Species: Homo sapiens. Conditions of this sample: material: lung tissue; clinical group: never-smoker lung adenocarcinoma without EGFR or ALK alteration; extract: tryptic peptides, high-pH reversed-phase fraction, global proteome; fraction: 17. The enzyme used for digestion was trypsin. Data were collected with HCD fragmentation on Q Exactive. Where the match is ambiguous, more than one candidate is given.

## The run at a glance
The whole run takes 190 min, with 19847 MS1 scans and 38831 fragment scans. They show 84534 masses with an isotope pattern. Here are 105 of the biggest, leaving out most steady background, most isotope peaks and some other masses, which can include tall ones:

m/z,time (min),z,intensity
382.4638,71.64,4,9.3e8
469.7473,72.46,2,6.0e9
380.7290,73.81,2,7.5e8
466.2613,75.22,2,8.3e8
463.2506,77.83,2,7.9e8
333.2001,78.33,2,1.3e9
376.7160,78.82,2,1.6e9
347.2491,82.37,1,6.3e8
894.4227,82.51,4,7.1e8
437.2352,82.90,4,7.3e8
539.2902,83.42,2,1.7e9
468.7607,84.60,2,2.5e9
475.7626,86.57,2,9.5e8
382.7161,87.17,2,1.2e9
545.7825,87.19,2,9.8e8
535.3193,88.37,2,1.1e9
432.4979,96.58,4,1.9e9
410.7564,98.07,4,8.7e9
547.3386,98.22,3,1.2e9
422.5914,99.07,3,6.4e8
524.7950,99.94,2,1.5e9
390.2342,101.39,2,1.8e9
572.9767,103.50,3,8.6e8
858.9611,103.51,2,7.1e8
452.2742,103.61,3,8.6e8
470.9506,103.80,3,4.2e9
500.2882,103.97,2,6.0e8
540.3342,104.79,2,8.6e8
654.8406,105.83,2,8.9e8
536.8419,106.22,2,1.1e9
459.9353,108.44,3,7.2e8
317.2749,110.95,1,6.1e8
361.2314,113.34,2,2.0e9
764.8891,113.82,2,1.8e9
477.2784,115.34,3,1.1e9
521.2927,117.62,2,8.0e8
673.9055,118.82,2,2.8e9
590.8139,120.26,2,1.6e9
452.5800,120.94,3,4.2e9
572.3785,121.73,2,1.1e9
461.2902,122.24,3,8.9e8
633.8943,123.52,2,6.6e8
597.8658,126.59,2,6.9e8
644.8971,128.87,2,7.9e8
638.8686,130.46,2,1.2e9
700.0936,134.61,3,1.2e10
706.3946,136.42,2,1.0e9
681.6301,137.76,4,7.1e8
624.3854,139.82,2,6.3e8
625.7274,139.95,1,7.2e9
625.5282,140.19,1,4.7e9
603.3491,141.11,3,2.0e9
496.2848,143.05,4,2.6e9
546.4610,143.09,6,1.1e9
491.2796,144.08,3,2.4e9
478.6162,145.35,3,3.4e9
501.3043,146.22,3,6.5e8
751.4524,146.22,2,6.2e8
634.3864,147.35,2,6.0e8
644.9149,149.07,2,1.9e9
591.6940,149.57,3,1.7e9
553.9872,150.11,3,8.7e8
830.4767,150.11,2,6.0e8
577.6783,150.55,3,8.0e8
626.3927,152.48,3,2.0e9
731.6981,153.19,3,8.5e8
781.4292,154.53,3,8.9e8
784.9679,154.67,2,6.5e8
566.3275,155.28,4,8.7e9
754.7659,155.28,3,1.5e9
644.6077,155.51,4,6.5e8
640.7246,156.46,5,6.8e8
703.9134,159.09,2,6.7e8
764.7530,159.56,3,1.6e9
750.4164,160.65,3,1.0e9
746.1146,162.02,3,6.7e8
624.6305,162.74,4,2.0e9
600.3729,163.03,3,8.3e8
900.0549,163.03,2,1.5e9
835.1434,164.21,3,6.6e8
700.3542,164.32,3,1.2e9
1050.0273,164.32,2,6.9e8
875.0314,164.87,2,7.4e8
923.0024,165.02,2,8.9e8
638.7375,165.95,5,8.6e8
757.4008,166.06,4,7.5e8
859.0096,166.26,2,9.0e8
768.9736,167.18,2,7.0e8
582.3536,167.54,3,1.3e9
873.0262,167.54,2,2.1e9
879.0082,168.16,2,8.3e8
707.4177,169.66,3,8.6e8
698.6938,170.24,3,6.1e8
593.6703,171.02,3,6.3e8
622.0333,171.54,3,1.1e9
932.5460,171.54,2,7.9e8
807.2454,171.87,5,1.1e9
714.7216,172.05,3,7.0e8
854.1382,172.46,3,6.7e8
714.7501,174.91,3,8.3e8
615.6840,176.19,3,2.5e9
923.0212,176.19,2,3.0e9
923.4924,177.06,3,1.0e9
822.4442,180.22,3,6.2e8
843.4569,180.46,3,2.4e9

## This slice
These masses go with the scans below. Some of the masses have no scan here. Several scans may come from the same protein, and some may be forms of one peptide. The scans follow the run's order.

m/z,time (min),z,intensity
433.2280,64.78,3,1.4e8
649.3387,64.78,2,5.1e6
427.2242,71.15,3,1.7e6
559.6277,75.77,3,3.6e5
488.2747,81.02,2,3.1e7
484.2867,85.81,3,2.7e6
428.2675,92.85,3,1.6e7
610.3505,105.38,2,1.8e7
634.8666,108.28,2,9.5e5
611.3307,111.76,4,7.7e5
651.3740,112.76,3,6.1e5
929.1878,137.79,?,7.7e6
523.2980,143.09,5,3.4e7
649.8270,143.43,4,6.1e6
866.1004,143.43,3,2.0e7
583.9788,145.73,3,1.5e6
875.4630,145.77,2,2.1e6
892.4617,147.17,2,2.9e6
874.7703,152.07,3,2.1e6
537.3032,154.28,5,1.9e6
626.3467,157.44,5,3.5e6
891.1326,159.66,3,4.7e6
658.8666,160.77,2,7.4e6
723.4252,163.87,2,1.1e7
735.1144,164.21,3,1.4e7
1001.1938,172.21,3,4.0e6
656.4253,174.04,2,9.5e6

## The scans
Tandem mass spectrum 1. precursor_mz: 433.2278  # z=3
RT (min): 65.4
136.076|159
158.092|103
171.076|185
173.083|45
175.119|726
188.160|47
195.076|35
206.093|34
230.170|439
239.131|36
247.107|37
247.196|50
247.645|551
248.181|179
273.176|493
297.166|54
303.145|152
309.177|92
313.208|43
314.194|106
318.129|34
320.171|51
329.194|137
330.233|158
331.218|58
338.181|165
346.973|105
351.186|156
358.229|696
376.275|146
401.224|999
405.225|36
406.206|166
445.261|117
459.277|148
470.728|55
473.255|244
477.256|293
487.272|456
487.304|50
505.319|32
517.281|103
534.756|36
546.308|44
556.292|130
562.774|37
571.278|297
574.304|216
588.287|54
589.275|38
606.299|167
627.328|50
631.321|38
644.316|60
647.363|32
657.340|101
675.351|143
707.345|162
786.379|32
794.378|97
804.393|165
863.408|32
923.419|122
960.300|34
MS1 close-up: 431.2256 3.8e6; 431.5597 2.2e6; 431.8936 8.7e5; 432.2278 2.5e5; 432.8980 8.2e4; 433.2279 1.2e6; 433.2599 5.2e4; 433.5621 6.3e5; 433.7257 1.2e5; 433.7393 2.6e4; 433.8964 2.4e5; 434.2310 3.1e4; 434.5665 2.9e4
Sequence: [+229.1629]-QESTEYRR, probability 0.99
Marked peaks: 175.119 (y1 +R), 331.218 (y2 +R), 247.645 (y3++ +Y), 406.206 (y6++ +STE), 470.728 (y7++ +E), 358.229 (b1 +[+229.1629]-Q), 487.272 (b2 +E), 574.304 (b3 +S), 675.351 (b4 +T), 804.393 (b5 +E), 158.092 (y1-NH3), 313.208 (y2-H2O), 314.194 (y2-NH3), 477.256 (y3-NH3), 239.131 (y3-NH3++), 606.299 (y4-NH3), 707.345 (y5-NH3), 794.378 (y6-NH3), 923.419 (y7-NH3), 556.292 (b3-H2O), 657.340 (b4-H2O), 786.379 (b5-H2O), 330.233 (a1), 459.277 (a2), 546.308 (a3), 318.129 (int. EST), 320.171 (int. YR), 136.076 (imm Y), 230.170 (tag ion)

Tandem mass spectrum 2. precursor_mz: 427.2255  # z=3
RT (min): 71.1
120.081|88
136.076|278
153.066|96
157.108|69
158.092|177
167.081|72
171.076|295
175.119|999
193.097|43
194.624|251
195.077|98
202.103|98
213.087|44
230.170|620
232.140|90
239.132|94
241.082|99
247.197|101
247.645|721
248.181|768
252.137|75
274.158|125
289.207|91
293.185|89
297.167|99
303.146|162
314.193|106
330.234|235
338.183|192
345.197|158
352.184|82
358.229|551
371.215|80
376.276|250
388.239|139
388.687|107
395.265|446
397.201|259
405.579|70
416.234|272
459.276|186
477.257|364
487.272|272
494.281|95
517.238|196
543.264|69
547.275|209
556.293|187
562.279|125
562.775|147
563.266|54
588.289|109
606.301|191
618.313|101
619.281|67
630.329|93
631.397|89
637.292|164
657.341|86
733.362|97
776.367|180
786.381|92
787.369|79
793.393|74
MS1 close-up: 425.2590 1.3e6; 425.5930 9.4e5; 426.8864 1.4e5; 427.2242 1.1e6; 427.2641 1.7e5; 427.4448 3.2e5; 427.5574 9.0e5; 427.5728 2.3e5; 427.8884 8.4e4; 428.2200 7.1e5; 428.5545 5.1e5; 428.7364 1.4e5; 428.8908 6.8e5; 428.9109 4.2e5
Sequence: [+229.1629]-QES[-18.0106]TEYRR, probability 0.50; or [+229.1629]-QESTE[-18.0106]YRR, probability 0.35
The fragments leave the site open.
Marked peaks (first sequence): 175.119 (y1 +R), 494.281 (y3 +YR), 247.645 (y3++), 793.393 (y6 +S[-18.0106]TE), 397.201 (y6++), 358.229 (b1 +[+229.1629]-Q), 487.272 (b2 +E), 556.293 (b3 +S[-18.0106]), 657.341 (b4 +T), 786.381 (b5 +E), 157.108 (y1-H2O), 158.092 (y1-NH3), 314.193 (y2-NH3), 477.257 (y3-NH3), 239.132 (y3-NH3++), 606.301 (y4-NH3), 776.367 (y6-NH3), 388.687 (y6-NH3++), 330.234 (a1), 459.276 (a2), 153.066 (int. S[-18.0106]T-H2O), 171.076 (int. S[-18.0106]T), 136.076 (imm Y), 230.170 (tag ion)

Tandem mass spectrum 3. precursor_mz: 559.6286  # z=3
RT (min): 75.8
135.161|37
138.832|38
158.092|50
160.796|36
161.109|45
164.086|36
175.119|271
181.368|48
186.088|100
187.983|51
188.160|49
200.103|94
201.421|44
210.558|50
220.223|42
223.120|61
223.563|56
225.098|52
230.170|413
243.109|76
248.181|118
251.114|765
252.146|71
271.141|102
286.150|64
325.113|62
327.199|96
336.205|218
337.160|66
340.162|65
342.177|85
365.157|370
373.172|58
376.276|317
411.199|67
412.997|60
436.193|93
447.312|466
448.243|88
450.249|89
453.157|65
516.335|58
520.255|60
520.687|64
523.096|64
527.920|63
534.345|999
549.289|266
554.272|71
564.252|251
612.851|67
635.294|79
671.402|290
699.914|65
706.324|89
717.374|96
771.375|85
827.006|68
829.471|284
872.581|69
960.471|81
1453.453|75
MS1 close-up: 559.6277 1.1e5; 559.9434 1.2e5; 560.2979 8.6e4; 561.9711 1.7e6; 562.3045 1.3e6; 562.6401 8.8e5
Sequence: [+42.0106]-AHNAGAAAAAGTHSAK[+229.1629], probability 0.99
Marked peaks: 376.276 (y1 +K[+229.1629]), 447.312 (y2 +A), 534.345 (y3 +S), 671.402 (y4 +H), 336.205 (y4++), 829.471 (y6 +GT), 251.114 (b2 +[+42.0106]-AH), 365.157 (b3 +N), 436.193 (b4 +A), 564.252 (b6 +GA), 635.294 (b7 +A), 706.324 (b8 +A), 516.335 (y3-H2O), 327.199 (y4-H2O++), 223.120 (a2), 337.160 (a3), 158.092 (int. NA-CO), 186.088 (int. NA), 200.103 (int. AGA), 225.098 (int. HS), 243.109 (int. NAG), 271.141 (int. AGAA), 230.170 (tag ion)

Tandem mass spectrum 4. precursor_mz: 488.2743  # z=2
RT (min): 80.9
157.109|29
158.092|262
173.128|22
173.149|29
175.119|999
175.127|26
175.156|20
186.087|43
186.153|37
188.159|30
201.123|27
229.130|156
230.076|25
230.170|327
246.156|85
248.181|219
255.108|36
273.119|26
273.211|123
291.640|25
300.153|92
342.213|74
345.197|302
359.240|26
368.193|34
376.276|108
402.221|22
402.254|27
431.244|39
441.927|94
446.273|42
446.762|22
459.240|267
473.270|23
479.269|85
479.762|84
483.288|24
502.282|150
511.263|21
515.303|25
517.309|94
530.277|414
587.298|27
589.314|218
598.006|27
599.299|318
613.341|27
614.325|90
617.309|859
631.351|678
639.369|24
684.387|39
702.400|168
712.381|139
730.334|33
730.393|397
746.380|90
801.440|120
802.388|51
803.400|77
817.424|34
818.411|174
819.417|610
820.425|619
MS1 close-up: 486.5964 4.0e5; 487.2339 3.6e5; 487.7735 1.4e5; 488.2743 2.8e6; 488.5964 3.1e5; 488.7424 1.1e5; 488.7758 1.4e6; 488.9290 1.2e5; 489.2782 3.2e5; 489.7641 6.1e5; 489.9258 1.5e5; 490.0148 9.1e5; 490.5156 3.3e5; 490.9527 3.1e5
Sequence: [+229.1629]-DNASLAR, probability 0.99
Marked peaks: 175.119 (y1 +R), 246.156 (y2 +A), 359.240 (y3 +L), 446.273 (y4 +S), 517.309 (y5 +A), 631.351 (y6 +N), 345.197 (b1 +[+229.1629]-D), 459.240 (b2 +N), 530.277 (b3 +A), 617.309 (b4 +S), 730.393 (b5 +L), 157.109 (y1-H2O), 158.092 (y1-NH3), 229.130 (y2-NH3), 342.213 (y3-NH3), 613.341 (y6-H2O), 614.325 (y6-NH3), 599.299 (b4-H2O), 712.381 (b5-H2O), 431.244 (a2), 502.282 (a3), 589.314 (a4), 702.400 (a5), 479.269 (precursor-H2O++), 479.762 (precursor-NH3++), 173.128 (int. SL-CO), 186.087 (int. NA), 201.123 (int. SL), 255.108 (int. NAS-H2O), 273.119 (int. NAS), 230.170 (tag ion)

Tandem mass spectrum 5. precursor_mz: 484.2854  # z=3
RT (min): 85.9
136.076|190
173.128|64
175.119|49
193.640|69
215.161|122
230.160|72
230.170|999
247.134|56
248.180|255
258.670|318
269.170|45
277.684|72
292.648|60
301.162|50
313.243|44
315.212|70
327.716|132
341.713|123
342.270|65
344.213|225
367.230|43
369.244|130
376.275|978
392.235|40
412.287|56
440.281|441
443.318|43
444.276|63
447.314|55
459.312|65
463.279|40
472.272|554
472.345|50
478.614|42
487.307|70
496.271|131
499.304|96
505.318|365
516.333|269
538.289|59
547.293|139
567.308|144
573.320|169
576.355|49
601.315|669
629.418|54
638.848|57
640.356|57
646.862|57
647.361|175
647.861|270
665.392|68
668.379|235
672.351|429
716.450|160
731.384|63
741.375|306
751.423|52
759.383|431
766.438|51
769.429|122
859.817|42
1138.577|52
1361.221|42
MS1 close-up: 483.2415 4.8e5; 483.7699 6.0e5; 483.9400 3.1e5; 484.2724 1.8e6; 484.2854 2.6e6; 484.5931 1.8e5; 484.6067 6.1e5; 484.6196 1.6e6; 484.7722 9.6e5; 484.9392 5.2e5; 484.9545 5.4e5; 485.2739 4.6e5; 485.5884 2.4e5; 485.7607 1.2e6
Sequence: [+229.1629]-RAPQTYEK[+229.1629], probability 0.99
Marked peaks: 376.275 (y1 +K[+229.1629]), 505.318 (y2 +E), 668.379 (y3 +Y), 769.429 (y4 +T), 193.640 (b1++ +[+229.1629]-R), 277.684 (b3++ +AP), 341.713 (b4++ +Q), 392.235 (b5++ +T), 538.289 (b7++ +YE), 487.307 (y2-H2O), 751.423 (y4-H2O), 440.281 (b2-NH3), 269.170 (b3-NH3++), 665.392 (b4-NH3), 766.438 (b5-NH3), 478.614 (precursor-NH3+++), 136.076 (imm Y), 230.170 (tag ion)

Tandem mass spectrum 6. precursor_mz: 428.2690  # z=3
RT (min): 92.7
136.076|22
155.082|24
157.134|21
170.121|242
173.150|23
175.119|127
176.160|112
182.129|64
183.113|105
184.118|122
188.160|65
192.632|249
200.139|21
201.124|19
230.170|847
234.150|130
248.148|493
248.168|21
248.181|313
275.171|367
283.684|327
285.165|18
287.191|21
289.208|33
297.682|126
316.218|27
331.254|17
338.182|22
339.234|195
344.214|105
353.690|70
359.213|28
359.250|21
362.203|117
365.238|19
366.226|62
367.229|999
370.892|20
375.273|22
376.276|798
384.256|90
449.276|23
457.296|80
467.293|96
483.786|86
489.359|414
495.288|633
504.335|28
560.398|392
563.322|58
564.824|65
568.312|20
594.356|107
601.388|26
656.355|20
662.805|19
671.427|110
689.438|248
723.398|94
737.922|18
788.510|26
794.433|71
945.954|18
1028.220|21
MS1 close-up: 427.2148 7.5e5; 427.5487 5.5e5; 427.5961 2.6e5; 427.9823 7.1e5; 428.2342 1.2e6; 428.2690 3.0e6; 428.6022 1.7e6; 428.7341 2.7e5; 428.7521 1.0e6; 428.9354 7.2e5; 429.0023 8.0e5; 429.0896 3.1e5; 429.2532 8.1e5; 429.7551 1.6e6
Sequence: [+229.1629]-HQVEALK[+229.1629], probability 0.99
Marked peaks: 376.276 (y1 +K[+229.1629]), 489.359 (y2 +L), 560.398 (y3 +A), 689.438 (y4 +E), 788.510 (y5 +V), 367.229 (b1 +[+229.1629]-H), 184.118 (b1++), 495.288 (b2 +Q), 248.148 (b2++), 594.356 (b3 +V), 297.682 (b3++), 723.398 (b4 +E), 362.203 (b4++), 794.433 (b5 +A), 359.250 (y1-NH3), 671.427 (y4-H2O), 353.690 (b4-NH3++), 339.234 (a1), 467.293 (a2), 230.170 (tag ion)

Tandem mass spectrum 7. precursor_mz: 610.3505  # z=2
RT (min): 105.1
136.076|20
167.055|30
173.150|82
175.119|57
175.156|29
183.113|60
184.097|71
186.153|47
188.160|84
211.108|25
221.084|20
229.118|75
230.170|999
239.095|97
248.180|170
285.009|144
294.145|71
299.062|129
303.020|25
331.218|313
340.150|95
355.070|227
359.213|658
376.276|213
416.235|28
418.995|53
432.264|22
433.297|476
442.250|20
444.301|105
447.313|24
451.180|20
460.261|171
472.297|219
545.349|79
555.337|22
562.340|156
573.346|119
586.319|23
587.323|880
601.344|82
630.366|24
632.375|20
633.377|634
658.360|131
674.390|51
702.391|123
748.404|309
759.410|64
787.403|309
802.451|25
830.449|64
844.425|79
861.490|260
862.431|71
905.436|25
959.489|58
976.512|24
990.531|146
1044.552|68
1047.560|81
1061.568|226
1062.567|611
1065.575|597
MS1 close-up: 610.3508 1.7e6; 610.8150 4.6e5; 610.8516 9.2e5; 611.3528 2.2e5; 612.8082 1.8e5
Sequence: [+229.1629]-EIDAEGK[+229.1629], probability 0.99
Marked peaks: 376.276 (y1 +K[+229.1629]), 433.297 (y2 +G), 562.340 (y3 +E), 633.377 (y4 +A), 748.404 (y5 +D), 861.490 (y6 +I), 359.213 (b1 +[+229.1629]-E), 472.297 (b2 +I), 587.323 (b3 +D), 658.360 (b4 +A), 787.403 (b5 +E), 844.425 (b6 +G), 331.218 (a1), 444.301 (a2), 630.366 (a4), 759.410 (a5), 601.344 (precursor-H2O++), 229.118 (int. ID), 230.170 (tag ion)

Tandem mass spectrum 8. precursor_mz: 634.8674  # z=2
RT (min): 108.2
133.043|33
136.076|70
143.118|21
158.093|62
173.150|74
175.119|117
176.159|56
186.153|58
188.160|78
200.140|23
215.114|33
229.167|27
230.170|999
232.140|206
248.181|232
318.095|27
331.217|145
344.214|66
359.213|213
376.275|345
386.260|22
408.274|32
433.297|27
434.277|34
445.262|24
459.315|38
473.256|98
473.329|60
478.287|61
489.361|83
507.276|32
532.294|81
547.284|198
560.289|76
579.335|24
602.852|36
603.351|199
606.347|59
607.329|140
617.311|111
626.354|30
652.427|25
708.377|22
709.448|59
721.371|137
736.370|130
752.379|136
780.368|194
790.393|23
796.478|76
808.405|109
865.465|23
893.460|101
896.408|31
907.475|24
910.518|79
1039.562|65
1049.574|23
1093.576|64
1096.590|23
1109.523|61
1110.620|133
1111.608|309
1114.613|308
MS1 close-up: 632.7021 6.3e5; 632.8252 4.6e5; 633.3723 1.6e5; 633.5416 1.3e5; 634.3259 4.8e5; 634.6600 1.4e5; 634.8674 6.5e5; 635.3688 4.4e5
Sequence: [+229.1629]-ENSGYLK[+229.1629], probability 0.99
Marked peaks: 376.275 (y1 +K[+229.1629]), 489.361 (y2 +L), 652.427 (y3 +Y), 709.448 (y4 +G), 796.478 (y5 +S), 910.518 (y6 +N), 359.213 (b1 +[+229.1629]-E), 473.256 (b2 +N), 560.289 (b3 +S), 617.311 (b4 +G), 780.368 (b5 +Y), 893.460 (b6 +L), 331.217 (a1), 445.262 (a2), 532.294 (a3), 752.379 (a5), 865.465 (a6), 626.354 (precursor-NH3++), 136.076 (imm Y), 230.170 (tag ion)

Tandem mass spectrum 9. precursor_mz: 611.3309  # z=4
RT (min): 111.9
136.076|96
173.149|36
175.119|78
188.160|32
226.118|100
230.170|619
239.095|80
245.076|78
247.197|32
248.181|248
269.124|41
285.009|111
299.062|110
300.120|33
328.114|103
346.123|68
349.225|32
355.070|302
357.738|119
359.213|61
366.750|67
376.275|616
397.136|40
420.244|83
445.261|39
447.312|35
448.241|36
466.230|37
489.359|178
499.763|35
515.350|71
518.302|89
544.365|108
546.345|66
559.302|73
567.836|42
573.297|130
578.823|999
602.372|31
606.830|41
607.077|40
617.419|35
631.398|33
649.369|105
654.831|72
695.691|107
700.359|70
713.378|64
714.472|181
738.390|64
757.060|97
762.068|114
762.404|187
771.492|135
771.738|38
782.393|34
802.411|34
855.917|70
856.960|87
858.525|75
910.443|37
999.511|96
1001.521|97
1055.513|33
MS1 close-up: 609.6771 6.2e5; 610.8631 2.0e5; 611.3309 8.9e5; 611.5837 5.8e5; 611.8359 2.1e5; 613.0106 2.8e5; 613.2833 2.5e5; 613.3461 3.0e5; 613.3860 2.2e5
Sequence: [+229.1629]-SQERPGNFYVSSESIRK[+229.1629], probability 0.85
Marked peaks: 376.275 (y1 +K[+229.1629]), 366.750 (y4++ +SIR), 518.302 (y7++ +SSE), 567.836 (y8++ +V), 649.369 (y9++ +Y), 856.960 (y13++), 445.261 (b2 +[+229.1629]-SQ), 499.763 (b7++), 573.297 (b8++ +F), 654.831 (b9++ +Y), 855.917 (b13++), 515.350 (y2-NH3), 713.378 (b4-NH3), 782.393 (b12-H2O++), 606.830 (precursor-H2O++++), 607.077 (precursor-NH3++++), 269.124 (int. PGN), 136.076 (imm Y), 230.170 (tag ion)

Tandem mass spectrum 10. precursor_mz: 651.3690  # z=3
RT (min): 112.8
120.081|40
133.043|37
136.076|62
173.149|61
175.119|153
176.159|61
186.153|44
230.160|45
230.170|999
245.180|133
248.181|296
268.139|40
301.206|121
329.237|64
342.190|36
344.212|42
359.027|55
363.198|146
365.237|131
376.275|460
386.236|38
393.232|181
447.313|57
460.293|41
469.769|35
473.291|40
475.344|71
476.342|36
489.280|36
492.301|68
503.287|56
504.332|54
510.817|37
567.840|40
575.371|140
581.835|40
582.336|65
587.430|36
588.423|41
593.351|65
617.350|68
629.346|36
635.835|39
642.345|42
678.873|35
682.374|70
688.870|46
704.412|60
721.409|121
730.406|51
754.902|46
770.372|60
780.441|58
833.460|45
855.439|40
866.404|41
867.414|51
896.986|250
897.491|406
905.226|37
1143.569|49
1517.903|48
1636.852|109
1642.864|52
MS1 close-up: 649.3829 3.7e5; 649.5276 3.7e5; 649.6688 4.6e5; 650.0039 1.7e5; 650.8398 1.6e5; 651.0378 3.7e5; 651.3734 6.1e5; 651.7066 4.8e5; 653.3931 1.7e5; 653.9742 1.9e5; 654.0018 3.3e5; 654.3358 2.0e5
Sequence: [+229.1629]-YVTGAQRLEEAQK[+229.1629] at M+1, probability 0.90
Marked peaks: 376.275 (y1 +K[+229.1629]), 504.332 (y2 +Q), 575.371 (y3 +A), 704.412 (y4 +E), 833.460 (y5 +E), 730.406 (y11++), 393.232 (b1 +[+229.1629]-Y), 492.301 (b2 +V), 593.351 (b3 +T), 721.409 (b5 +GA), 503.287 (b7++ +QR), 688.870 (b10++ +LEE), 365.237 (a1), 136.076 (imm Y), 230.170 (tag ion)

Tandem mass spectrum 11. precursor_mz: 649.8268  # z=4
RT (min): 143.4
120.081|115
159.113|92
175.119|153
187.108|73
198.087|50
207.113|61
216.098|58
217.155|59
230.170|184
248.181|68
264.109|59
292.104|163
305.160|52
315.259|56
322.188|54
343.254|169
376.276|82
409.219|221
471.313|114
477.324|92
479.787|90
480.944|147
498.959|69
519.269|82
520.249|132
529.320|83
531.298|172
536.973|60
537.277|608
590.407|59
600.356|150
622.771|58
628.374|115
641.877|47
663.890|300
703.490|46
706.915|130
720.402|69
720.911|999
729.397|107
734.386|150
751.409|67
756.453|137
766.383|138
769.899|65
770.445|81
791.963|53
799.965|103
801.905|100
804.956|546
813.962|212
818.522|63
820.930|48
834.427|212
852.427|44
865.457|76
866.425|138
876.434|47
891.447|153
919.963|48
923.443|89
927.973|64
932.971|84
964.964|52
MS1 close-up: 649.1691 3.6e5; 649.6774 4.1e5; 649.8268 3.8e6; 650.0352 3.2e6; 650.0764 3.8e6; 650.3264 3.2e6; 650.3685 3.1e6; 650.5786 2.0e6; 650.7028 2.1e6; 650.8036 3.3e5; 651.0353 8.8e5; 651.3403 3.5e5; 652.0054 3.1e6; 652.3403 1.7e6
Sequence: [+229.1629]-LQEEM[+15.9949]LQREEAENTLQSFR, probability 0.99
Marked peaks: 175.119 (y1 +R), 322.188 (y2 +F), 409.219 (y3 +S), 537.277 (y4 +Q), 751.409 (y6 +TL), 865.457 (y7 +N), 343.254 (b1 +[+229.1629]-L), 471.313 (b2 +Q), 600.356 (b3 +E), 729.397 (b4 +E), 876.434 (b5 +M[+15.9949]), 766.383 (b10++), 801.905 (b11++ +A), 866.425 (b12++ +E), 923.443 (b13++ +N), 305.160 (y2-NH3), 519.269 (y4-H2O), 520.249 (y4-NH3), 734.386 (y6-NH3), 852.427 (y14-NH3++), 964.964 (b14-H2O++), 315.259 (a1), 120.081 (imm F), 230.170 (tag ion)

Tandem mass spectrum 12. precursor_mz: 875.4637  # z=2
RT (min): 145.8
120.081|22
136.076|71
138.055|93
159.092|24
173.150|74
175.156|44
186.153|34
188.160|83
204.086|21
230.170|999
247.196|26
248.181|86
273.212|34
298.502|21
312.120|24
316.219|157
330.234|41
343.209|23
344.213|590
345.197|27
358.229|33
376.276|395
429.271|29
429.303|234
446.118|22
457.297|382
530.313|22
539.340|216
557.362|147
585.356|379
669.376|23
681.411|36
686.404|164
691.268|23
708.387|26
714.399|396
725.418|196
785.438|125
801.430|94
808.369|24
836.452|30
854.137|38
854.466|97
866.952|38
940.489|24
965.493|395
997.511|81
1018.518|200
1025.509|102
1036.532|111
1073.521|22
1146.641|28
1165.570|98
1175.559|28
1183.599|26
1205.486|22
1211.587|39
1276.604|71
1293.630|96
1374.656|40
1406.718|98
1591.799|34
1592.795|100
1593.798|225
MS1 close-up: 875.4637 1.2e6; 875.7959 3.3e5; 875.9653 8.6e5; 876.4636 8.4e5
Sequence: [+229.1629]-NLQEAE[-18.0106]EWYK[+229.1629], probability 0.85
Marked peaks: 376.276 (y1 +K[+229.1629]), 539.340 (y2 +Y), 725.418 (y3 +W), 854.466 (y4 +E), 965.493 (y5 +E[-18.0106]), 1036.532 (y6 +A), 1165.570 (y7 +E), 1293.630 (y8 +Q), 1406.718 (y9 +L), 344.213 (b1 +[+229.1629]-N), 457.297 (b2 +L), 585.356 (b3 +Q), 714.399 (b4 +E), 785.438 (b5 +A), 1025.509 (b7 +E[-18.0106]E), 1211.587 (b8 +W), 1374.656 (b9 +Y), 708.387 (y3-NH3), 836.452 (y4-H2O), 1018.518 (y6-H2O), 1276.604 (y8-NH3), 316.219 (a1), 429.303 (a2), 557.362 (a3), 686.404 (a4), 997.511 (a7), 1183.599 (a8), 866.952 (precursor-NH3++), 312.120 (int. EAE[-18.0106]), 136.076 (imm Y), 159.092 (imm W), 230.170 (tag ion)

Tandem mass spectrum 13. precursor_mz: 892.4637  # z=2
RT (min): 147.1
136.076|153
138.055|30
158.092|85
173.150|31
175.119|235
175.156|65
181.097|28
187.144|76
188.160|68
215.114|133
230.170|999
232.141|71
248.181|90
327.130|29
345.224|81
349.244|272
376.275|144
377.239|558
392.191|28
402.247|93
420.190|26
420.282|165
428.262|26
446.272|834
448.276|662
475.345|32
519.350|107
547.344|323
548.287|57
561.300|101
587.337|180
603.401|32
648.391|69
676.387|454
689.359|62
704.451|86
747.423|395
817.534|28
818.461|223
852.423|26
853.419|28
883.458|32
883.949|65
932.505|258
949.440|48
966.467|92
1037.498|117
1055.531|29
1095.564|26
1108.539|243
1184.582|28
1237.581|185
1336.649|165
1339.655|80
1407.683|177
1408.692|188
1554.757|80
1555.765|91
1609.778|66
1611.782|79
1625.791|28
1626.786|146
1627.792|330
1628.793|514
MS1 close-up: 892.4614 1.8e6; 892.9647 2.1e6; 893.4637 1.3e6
Sequence: [+229.1629]-FAVEAANYQDTIGR, probability 0.99
Marked peaks: 175.119 (y1 +R), 232.141 (y2 +G), 345.224 (y3 +I), 446.272 (y4 +T), 561.300 (y5 +D), 689.359 (y6 +Q), 852.423 (y7 +Y), 966.467 (y8 +N), 1037.498 (y9 +A), 1108.539 (y10 +A), 1237.581 (y11 +E), 1336.649 (y12 +V), 1407.683 (y13 +A), 377.239 (b1 +[+229.1629]-F), 448.276 (b2 +A), 547.344 (b3 +V), 676.387 (b4 +E), 747.423 (b5 +A), 818.461 (b6 +A), 932.505 (b7 +N), 1095.564 (b8 +Y), 158.092 (y1-NH3), 215.114 (y2-NH3), 428.262 (y4-H2O), 949.440 (y8-NH3), 349.244 (a1), 420.282 (a2), 519.350 (a3), 648.391 (a4), 883.458 (precursor-H2O++), 883.949 (precursor-NH3++), 420.190 (int. AANY), 136.076 (imm Y), 230.170 (tag ion), 853.419 (y7 isotope), 1408.692 (y13 isotope)

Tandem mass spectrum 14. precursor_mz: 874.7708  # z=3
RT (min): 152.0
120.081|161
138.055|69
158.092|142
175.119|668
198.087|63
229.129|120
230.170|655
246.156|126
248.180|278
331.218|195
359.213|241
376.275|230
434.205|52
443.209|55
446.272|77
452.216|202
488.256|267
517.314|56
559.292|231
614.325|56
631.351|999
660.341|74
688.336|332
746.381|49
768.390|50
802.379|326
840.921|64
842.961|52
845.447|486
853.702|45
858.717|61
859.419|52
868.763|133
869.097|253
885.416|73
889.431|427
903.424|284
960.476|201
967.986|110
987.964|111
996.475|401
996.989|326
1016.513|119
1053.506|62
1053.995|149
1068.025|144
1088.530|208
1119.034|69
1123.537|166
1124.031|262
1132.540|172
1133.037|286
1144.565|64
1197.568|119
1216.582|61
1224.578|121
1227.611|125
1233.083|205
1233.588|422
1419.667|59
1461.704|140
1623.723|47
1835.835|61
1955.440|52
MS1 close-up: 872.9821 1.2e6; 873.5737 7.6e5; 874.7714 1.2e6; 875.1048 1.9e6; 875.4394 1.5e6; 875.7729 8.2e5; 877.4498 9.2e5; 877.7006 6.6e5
Against scan 4, the neutral mass is about 1646.76 Da heavier. The peaks in common include that scan's y1, y2, y4, y5 and y6.
Sequence: [+229.1629]-EEAENTLQSFRQDVDNASLAR, probability 0.99
Marked peaks: 175.119 (y1 +R), 246.156 (y2 +A), 446.272 (y4 +SL), 517.314 (y5 +A), 631.351 (y6 +N), 746.381 (y7 +D), 845.447 (y8 +V), 960.476 (y9 +D), 1088.530 (y10 +Q), 967.986 (y17++), 1068.025 (y19++ +AE), 359.213 (b1 +[+229.1629]-E), 488.256 (b2 +E), 559.292 (b3 +A), 688.336 (b4 +E), 802.379 (b5 +N), 903.424 (b6 +T), 1016.513 (b7 +L), 1144.565 (b8 +Q), 889.431 (b13++), 996.475 (b15++ +VD), 1053.506 (b16++ +N), 1132.540 (b18++ +AS), 158.092 (y1-NH3), 229.129 (y2-NH3), 614.325 (y6-NH3), 1227.611 (y11-NH3), 1461.704 (y13-NH3), 885.416 (b6-H2O), 987.964 (b15-NH3++), 1123.537 (b18-H2O++), 1124.031 (b18-NH3++), 331.218 (a1), 660.341 (a4), 868.763 (precursor-H2O+++), 869.097 (precursor-NH3+++), 120.081 (imm F), 230.170 (tag ion), 1133.037 (b18++ isotope)

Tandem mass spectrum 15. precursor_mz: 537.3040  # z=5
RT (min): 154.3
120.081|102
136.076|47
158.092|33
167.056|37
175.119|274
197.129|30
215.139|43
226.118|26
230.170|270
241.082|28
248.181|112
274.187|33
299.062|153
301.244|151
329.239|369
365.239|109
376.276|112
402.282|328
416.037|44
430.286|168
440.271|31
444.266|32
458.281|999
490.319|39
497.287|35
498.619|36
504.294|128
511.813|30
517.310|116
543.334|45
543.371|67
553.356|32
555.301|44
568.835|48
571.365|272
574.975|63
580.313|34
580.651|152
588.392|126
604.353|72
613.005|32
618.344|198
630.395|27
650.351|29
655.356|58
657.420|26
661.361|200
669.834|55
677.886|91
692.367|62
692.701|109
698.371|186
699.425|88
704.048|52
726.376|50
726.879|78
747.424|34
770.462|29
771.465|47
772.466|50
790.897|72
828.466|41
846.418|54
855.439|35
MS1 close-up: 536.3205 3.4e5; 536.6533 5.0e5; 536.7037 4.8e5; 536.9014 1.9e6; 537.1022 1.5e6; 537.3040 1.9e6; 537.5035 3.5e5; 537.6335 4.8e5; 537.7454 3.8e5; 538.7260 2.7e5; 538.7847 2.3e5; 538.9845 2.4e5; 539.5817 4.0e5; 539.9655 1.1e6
Sequence: [+229.1629]-VELQELNDRFANYIDK[+229.1629]VR at M+2, probability 0.98
Marked peaks: 175.119 (y1 +R), 274.187 (y2 +V), 430.286 (y5++ +IDK[+229.1629]), 511.813 (y6++ +Y), 568.835 (y7++ +N), 604.353 (y8++ +A), 677.886 (y9++ +F), 504.294 (y10+++ +R), 580.651 (y12+++ +ND), 618.344 (y13+++ +L), 661.361 (y14+++ +E), 704.048 (y15+++ +Q), 329.239 (b1 +[+229.1629]-V), 458.281 (b2 +E), 571.365 (b3 +L), 699.425 (b4 +Q), 828.466 (b5 +E), 158.092 (y1-NH3), 747.424 (y10-NH3++), 440.271 (b2-H2O), 553.356 (b3-H2O), 655.356 (b9-NH3++), 301.244 (a1), 543.371 (a3), 120.081 (imm F), 136.076 (imm Y), 230.170 (tag ion)

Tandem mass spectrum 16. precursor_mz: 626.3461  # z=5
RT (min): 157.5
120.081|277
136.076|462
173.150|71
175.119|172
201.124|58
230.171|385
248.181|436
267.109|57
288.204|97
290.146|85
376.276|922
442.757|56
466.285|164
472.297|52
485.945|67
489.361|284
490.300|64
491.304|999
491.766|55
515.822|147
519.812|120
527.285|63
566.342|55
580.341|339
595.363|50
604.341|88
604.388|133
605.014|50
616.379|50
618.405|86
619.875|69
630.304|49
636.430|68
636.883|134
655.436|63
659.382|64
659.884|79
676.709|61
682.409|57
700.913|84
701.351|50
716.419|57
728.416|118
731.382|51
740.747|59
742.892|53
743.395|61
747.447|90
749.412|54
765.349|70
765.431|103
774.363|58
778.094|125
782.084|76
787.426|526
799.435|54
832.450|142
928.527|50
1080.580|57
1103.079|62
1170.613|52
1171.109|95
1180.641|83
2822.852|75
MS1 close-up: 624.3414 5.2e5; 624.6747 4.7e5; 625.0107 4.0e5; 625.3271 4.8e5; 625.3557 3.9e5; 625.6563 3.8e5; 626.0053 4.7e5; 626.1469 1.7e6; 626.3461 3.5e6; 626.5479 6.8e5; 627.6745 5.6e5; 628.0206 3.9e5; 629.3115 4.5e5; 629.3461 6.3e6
Sequence: [+229.1629]-TNEK[+229.1629]VELQELNDRFANYIDK[+229.1629] at M+1, probability 0.99
Marked peaks: 376.276 (y1 +K[+229.1629]), 491.304 (y2 +D), 604.388 (y3 +I), 742.892 (y10++), 799.435 (y11++ +L), 466.285 (b4++), 515.822 (b5++ +V), 580.341 (b6++ +E), 636.883 (b7++ +L), 700.913 (b8++ +Q), 765.431 (b9++ +E), 676.709 (b13+++), 749.412 (b15+++ +FA), 1180.641 (b16++ +N), 787.426 (b16+++), 120.081 (imm F), 136.076 (imm Y), 230.171 (tag ion), 743.395 (y10++ isotope)

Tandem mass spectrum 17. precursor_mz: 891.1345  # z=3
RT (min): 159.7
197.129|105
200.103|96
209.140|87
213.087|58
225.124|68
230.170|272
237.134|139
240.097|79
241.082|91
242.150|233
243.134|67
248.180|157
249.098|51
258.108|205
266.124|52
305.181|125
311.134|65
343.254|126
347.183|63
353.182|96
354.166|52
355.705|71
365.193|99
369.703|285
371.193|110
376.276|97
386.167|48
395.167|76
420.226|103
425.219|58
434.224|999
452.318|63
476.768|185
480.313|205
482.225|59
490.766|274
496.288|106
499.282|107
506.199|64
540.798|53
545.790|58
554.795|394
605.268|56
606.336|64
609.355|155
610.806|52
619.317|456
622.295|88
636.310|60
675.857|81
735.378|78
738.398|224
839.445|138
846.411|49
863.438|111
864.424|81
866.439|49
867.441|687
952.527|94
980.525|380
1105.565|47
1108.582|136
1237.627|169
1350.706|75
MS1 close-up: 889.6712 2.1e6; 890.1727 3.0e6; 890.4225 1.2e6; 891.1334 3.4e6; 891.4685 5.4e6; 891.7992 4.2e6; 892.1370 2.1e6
Sequence: [+229.1629]-LHEEEIQELQAQIQEQHVQI, probability 0.99
Marked peaks: 496.288 (y4), 343.254 (b1 +[+229.1629]-L), 480.313 (b2 +H), 609.355 (b3 +E), 305.181 (b3++), 738.398 (b4 +E), 369.703 (b4++), 867.441 (b5 +E), 434.224 (b5++), 980.525 (b6 +I), 490.766 (b6++), 1108.582 (b7 +Q), 554.795 (b7++), 1237.627 (b8 +E), 619.317 (b8++), 1350.706 (b9 +L), 675.857 (b9++), 242.150 (y2-H2O), 243.134 (y2-NH3), 735.378 (y6-H2O), 863.438 (y7-H2O), 864.424 (y7-NH3), 1105.565 (y9-NH3), 425.219 (b5-H2O++), 545.790 (b7-H2O++), 610.806 (b8-NH3++), 452.318 (a2), 839.445 (a5), 952.527 (a6), 200.103 (int. QA), 209.140 (int. HV-CO), 237.134 (int. HV), 240.097 (int. QE-H2O), 258.108 (int. QE), 266.124 (int. QH), 353.182 (int. EIQ-H2O), 365.193 (int. QHV), 371.193 (int. EIQ), 386.167 (int. QEQ), 395.167 (int. EQH), 230.170 (tag ion)

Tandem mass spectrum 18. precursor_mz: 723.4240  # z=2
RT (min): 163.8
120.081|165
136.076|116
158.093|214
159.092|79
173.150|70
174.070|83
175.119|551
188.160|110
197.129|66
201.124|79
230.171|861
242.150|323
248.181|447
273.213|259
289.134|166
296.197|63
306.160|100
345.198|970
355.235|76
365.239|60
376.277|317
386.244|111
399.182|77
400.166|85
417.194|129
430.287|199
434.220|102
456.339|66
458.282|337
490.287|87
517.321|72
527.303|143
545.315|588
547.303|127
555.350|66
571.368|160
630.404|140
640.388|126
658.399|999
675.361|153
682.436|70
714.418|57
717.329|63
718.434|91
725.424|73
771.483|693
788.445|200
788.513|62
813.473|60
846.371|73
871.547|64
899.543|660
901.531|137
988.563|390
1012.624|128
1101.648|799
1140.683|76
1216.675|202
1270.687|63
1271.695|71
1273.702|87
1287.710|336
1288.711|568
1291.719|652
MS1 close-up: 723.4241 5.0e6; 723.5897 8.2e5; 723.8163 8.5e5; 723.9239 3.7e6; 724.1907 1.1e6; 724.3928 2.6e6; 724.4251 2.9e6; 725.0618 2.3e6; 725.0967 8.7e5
Sequence: [+229.1629]-DLSLLQIQMR, probability 0.99
Marked peaks: 175.119 (y1 +R), 306.160 (y2 +M), 434.220 (y3 +Q), 547.303 (y4 +I), 675.361 (y5 +Q), 788.445 (y6 +L), 901.531 (y7 +L), 988.563 (y8 +S), 1101.648 (y9 +L), 345.198 (b1 +[+229.1629]-D), 458.282 (b2 +L), 545.315 (b3 +S), 658.399 (b4 +L), 771.483 (b5 +L), 899.543 (b6 +Q), 1012.624 (b7 +I), 1140.683 (b8 +Q), 158.093 (y1-NH3), 289.134 (y2-NH3), 417.194 (y3-NH3), 527.303 (b3-H2O), 640.388 (b4-H2O), 430.287 (a2), 517.321 (a3), 630.404 (a4), 871.547 (a6), 714.418 (precursor-H2O++), 201.124 (int. LS), 242.150 (int. LQ), 355.235 (int. LLQ), 230.171 (tag ion)

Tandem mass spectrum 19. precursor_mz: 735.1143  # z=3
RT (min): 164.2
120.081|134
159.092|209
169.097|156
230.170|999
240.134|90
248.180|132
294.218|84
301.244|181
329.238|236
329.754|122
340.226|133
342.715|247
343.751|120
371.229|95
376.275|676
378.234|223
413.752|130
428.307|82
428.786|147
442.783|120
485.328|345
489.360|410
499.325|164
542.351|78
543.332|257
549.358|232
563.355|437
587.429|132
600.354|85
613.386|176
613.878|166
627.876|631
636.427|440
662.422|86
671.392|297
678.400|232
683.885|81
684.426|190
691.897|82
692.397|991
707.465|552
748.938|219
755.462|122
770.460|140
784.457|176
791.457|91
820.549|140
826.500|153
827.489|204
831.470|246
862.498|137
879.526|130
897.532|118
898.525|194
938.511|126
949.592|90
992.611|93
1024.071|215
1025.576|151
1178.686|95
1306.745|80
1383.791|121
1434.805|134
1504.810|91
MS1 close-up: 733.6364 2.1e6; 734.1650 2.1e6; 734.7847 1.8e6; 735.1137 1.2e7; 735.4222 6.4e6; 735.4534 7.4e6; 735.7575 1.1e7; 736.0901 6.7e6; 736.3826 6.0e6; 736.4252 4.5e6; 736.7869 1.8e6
Sequence: [+229.1629]-K[+229.1629]VE[-18.0106]SLQEEIAFLK[+229.1629], probability 0.45; or [+229.1629]-K[+229.1629]VES[-18.0106]LQEEIAFLK[+229.1629], probability 0.45
The fragments leave the site open.
Marked peaks (first sequence): 376.275 (y1 +K[+229.1629]), 489.360 (y2 +L), 636.427 (y3 +F), 707.465 (y4 +A), 820.549 (y5 +I), 949.592 (y6 +E), 587.429 (b1 +[+229.1629]-K[+229.1629]), 294.218 (b1++), 343.751 (b2++ +V), 442.783 (b4++ +E[-18.0106]S), 499.325 (b5++ +L), 563.355 (b6++ +Q), 627.876 (b7++ +E), 1383.791 (b8 +E), 692.397 (b8++), 748.938 (b9++ +I), 784.457 (b10++ +A), 683.885 (b8-NH3++), 120.081 (imm F), 230.170 (tag ion)

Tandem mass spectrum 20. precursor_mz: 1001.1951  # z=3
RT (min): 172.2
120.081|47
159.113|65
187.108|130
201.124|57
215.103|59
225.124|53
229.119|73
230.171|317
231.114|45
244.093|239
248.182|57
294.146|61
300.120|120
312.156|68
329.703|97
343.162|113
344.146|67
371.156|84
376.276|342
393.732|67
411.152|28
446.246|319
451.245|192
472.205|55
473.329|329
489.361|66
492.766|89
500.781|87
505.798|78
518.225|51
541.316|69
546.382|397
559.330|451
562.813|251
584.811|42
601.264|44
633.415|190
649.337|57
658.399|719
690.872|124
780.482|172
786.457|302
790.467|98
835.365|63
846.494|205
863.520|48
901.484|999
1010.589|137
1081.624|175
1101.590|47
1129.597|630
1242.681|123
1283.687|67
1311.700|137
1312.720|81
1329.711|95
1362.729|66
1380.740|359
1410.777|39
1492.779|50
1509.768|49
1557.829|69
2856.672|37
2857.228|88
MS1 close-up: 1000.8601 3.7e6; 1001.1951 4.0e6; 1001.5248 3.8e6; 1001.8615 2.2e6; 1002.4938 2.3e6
Sequence: [+229.1629]-TDLVQDVEISVEPSDAFM[+15.9949]FSGLK[+229.1629], probability 0.90
Marked peaks: 376.276 (y1 +K[+229.1629]), 489.361 (y2 +L), 546.382 (y3 +G), 633.415 (y4 +S), 780.482 (y5 +F), 446.246 (b2 +[+229.1629]-TD), 559.330 (b3 +L), 658.399 (b4 +V), 786.457 (b5 +Q), 901.484 (b6 +D), 1129.597 (b8 +VE), 1242.681 (b9 +I), 1329.711 (b10 +S), 1557.829 (b12 +VE), 863.520 (y6-CH4SO), 1010.589 (y7-CH4SO), 1081.624 (y8-CH4SO), 1283.687 (y10-CH4SO), 1380.740 (y11-CH4SO), 541.316 (b3-H2O), 1311.700 (b10-H2O), 1410.777 (b11-H2O), 159.113 (int. SV-CO), 187.108 (int. SV), 201.124 (int. IS), 215.103 (int. DV), 229.119 (int. DL), 244.093 (int. QD), 300.120 (int. PSD), 343.162 (int. VQD), 344.146 (int. DVE), 371.156 (int. PSDA), 472.205 (int. QDVE), 518.225 (int. PSDAF), 120.081 (imm F), 230.171 (tag ion)

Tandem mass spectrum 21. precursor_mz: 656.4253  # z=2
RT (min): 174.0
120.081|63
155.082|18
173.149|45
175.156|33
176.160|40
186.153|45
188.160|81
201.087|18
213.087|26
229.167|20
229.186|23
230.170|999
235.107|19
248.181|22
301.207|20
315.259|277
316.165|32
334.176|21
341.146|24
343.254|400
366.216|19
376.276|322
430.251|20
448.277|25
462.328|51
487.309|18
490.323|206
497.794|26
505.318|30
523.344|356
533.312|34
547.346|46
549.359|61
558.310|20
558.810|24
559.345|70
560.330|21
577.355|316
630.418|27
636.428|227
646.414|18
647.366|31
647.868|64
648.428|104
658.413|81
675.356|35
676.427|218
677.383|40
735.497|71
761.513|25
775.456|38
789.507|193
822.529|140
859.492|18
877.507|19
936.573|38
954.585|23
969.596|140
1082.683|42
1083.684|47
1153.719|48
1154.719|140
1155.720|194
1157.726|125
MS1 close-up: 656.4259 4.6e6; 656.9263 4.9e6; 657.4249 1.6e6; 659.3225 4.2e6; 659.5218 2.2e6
Sequence: [+229.1629]-LFSVIFK[+229.1629], probability 0.99
Marked peaks: 376.276 (y1 +K[+229.1629]), 523.344 (y2 +F), 636.428 (y3 +I), 735.497 (y4 +V), 822.529 (y5 +S), 969.596 (y6 +F), 343.254 (b1 +[+229.1629]-L), 490.323 (b2 +F), 577.355 (b3 +S), 676.427 (b4 +V), 789.507 (b5 +I), 936.573 (b6 +F), 559.345 (b3-H2O), 658.413 (b4-H2O), 315.259 (a1), 462.328 (a2), 549.359 (a3), 648.428 (a4), 761.513 (a5), 235.107 (int. FS), 316.165 (int. FSV-H2O), 334.176 (int. FSV), 120.081 (imm F), 230.170 (tag ion)

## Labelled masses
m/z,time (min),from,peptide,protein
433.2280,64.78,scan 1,[+229.1629]-QESTEYRR,VIM
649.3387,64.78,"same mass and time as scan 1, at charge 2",[+229.1629]-QESTEYRR,VIM
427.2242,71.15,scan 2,[+229.1629]-QES[-18.0106]TEYRR (site uncertain),VIM
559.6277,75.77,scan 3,[+42.0106]-AHNAGAAAAAGTHSAK[+229.1629],ARID1B
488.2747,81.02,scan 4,[+229.1629]-DNASLAR,VIM
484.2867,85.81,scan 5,[+229.1629]-RAPQTYEK[+229.1629],ARID1B
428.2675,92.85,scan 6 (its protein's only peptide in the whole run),[+229.1629]-HQVEALK[+229.1629],TMCO3 (rests on one peptide)
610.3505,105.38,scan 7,[+229.1629]-EIDAEGK[+229.1629],TOMM70
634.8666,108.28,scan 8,[+229.1629]-ENSGYLK[+229.1629],TOMM70
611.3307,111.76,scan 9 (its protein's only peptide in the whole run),[+229.1629]-SQERPGNFYVSSESIRK[+229.1629],PIK3AP1 (rests on one peptide)
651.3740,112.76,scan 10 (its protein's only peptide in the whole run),[+229.1629]-YVTGAQRLEEAQK[+229.1629] at M+1,ZW10 (rests on one peptide)
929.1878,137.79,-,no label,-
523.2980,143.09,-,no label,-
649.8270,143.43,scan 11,[+229.1629]-LQEEM[+15.9949]LQREEAENTLQSFR,VIM
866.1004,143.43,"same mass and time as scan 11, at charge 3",[+229.1629]-LQEEM[+15.9949]LQREEAENTLQSFR,VIM
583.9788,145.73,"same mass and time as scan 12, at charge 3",[+229.1629]-NLQEAE[-18.0106]EWYK[+229.1629],VIM (or a close relative)
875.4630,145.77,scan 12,[+229.1629]-NLQEAE[-18.0106]EWYK[+229.1629],VIM (or a close relative)
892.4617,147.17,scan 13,[+229.1629]-FAVEAANYQDTIGR,VIM
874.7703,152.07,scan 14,[+229.1629]-EEAENTLQSFRQDVDNASLAR,VIM
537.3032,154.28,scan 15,[+229.1629]-VELQELNDRFANYIDK[+229.1629]VR at M+2,VIM
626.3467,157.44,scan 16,[+229.1629]-TNEK[+229.1629]VELQELNDRFANYIDK[+229.1629] at M+1,VIM
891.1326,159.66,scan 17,[+229.1629]-LHEEEIQELQAQIQEQHVQI,VIM
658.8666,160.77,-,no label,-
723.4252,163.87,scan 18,[+229.1629]-DLSLLQIQMR,NAA15 (or a close relative)
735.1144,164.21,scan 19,[+229.1629]-K[+229.1629]VE[-18.0106]SLQEEIAFLK[+229.1629] (site uncertain),VIM
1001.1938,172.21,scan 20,[+229.1629]-TDLVQDVEISVEPSDAFM[+15.9949]FSGLK[+229.1629],TRAPPC11
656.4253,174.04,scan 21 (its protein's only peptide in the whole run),[+229.1629]-LFSVIFK[+229.1629],PANK4 (rests on one peptide)

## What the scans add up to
- Scans 1, 2, 4, 11, 12, 13, 14, 15, 16, 17 and 19: 10 peptides of Vimentin (VIM, P08670). These scans cover residues 101-122, 189-217, 223-235, 237-256, 283-292, 314-321 and 351-364 of its 466 residues. 1 of the peptides could also come from a close relative.
- Scans 3 and 5: 2 peptides of AT-rich interactive domain-containing protein 1B (ARID1B, Q8NFD5). These scans cover residues 85-100 and 2060-2067 of its 2319 residues.
- Scans 7 and 8: 2 peptides of Mitochondrial import receptor subunit TOM70 (TOMM70, O94826). These scans cover residues 294-300 and 320-326 of its 608 residues.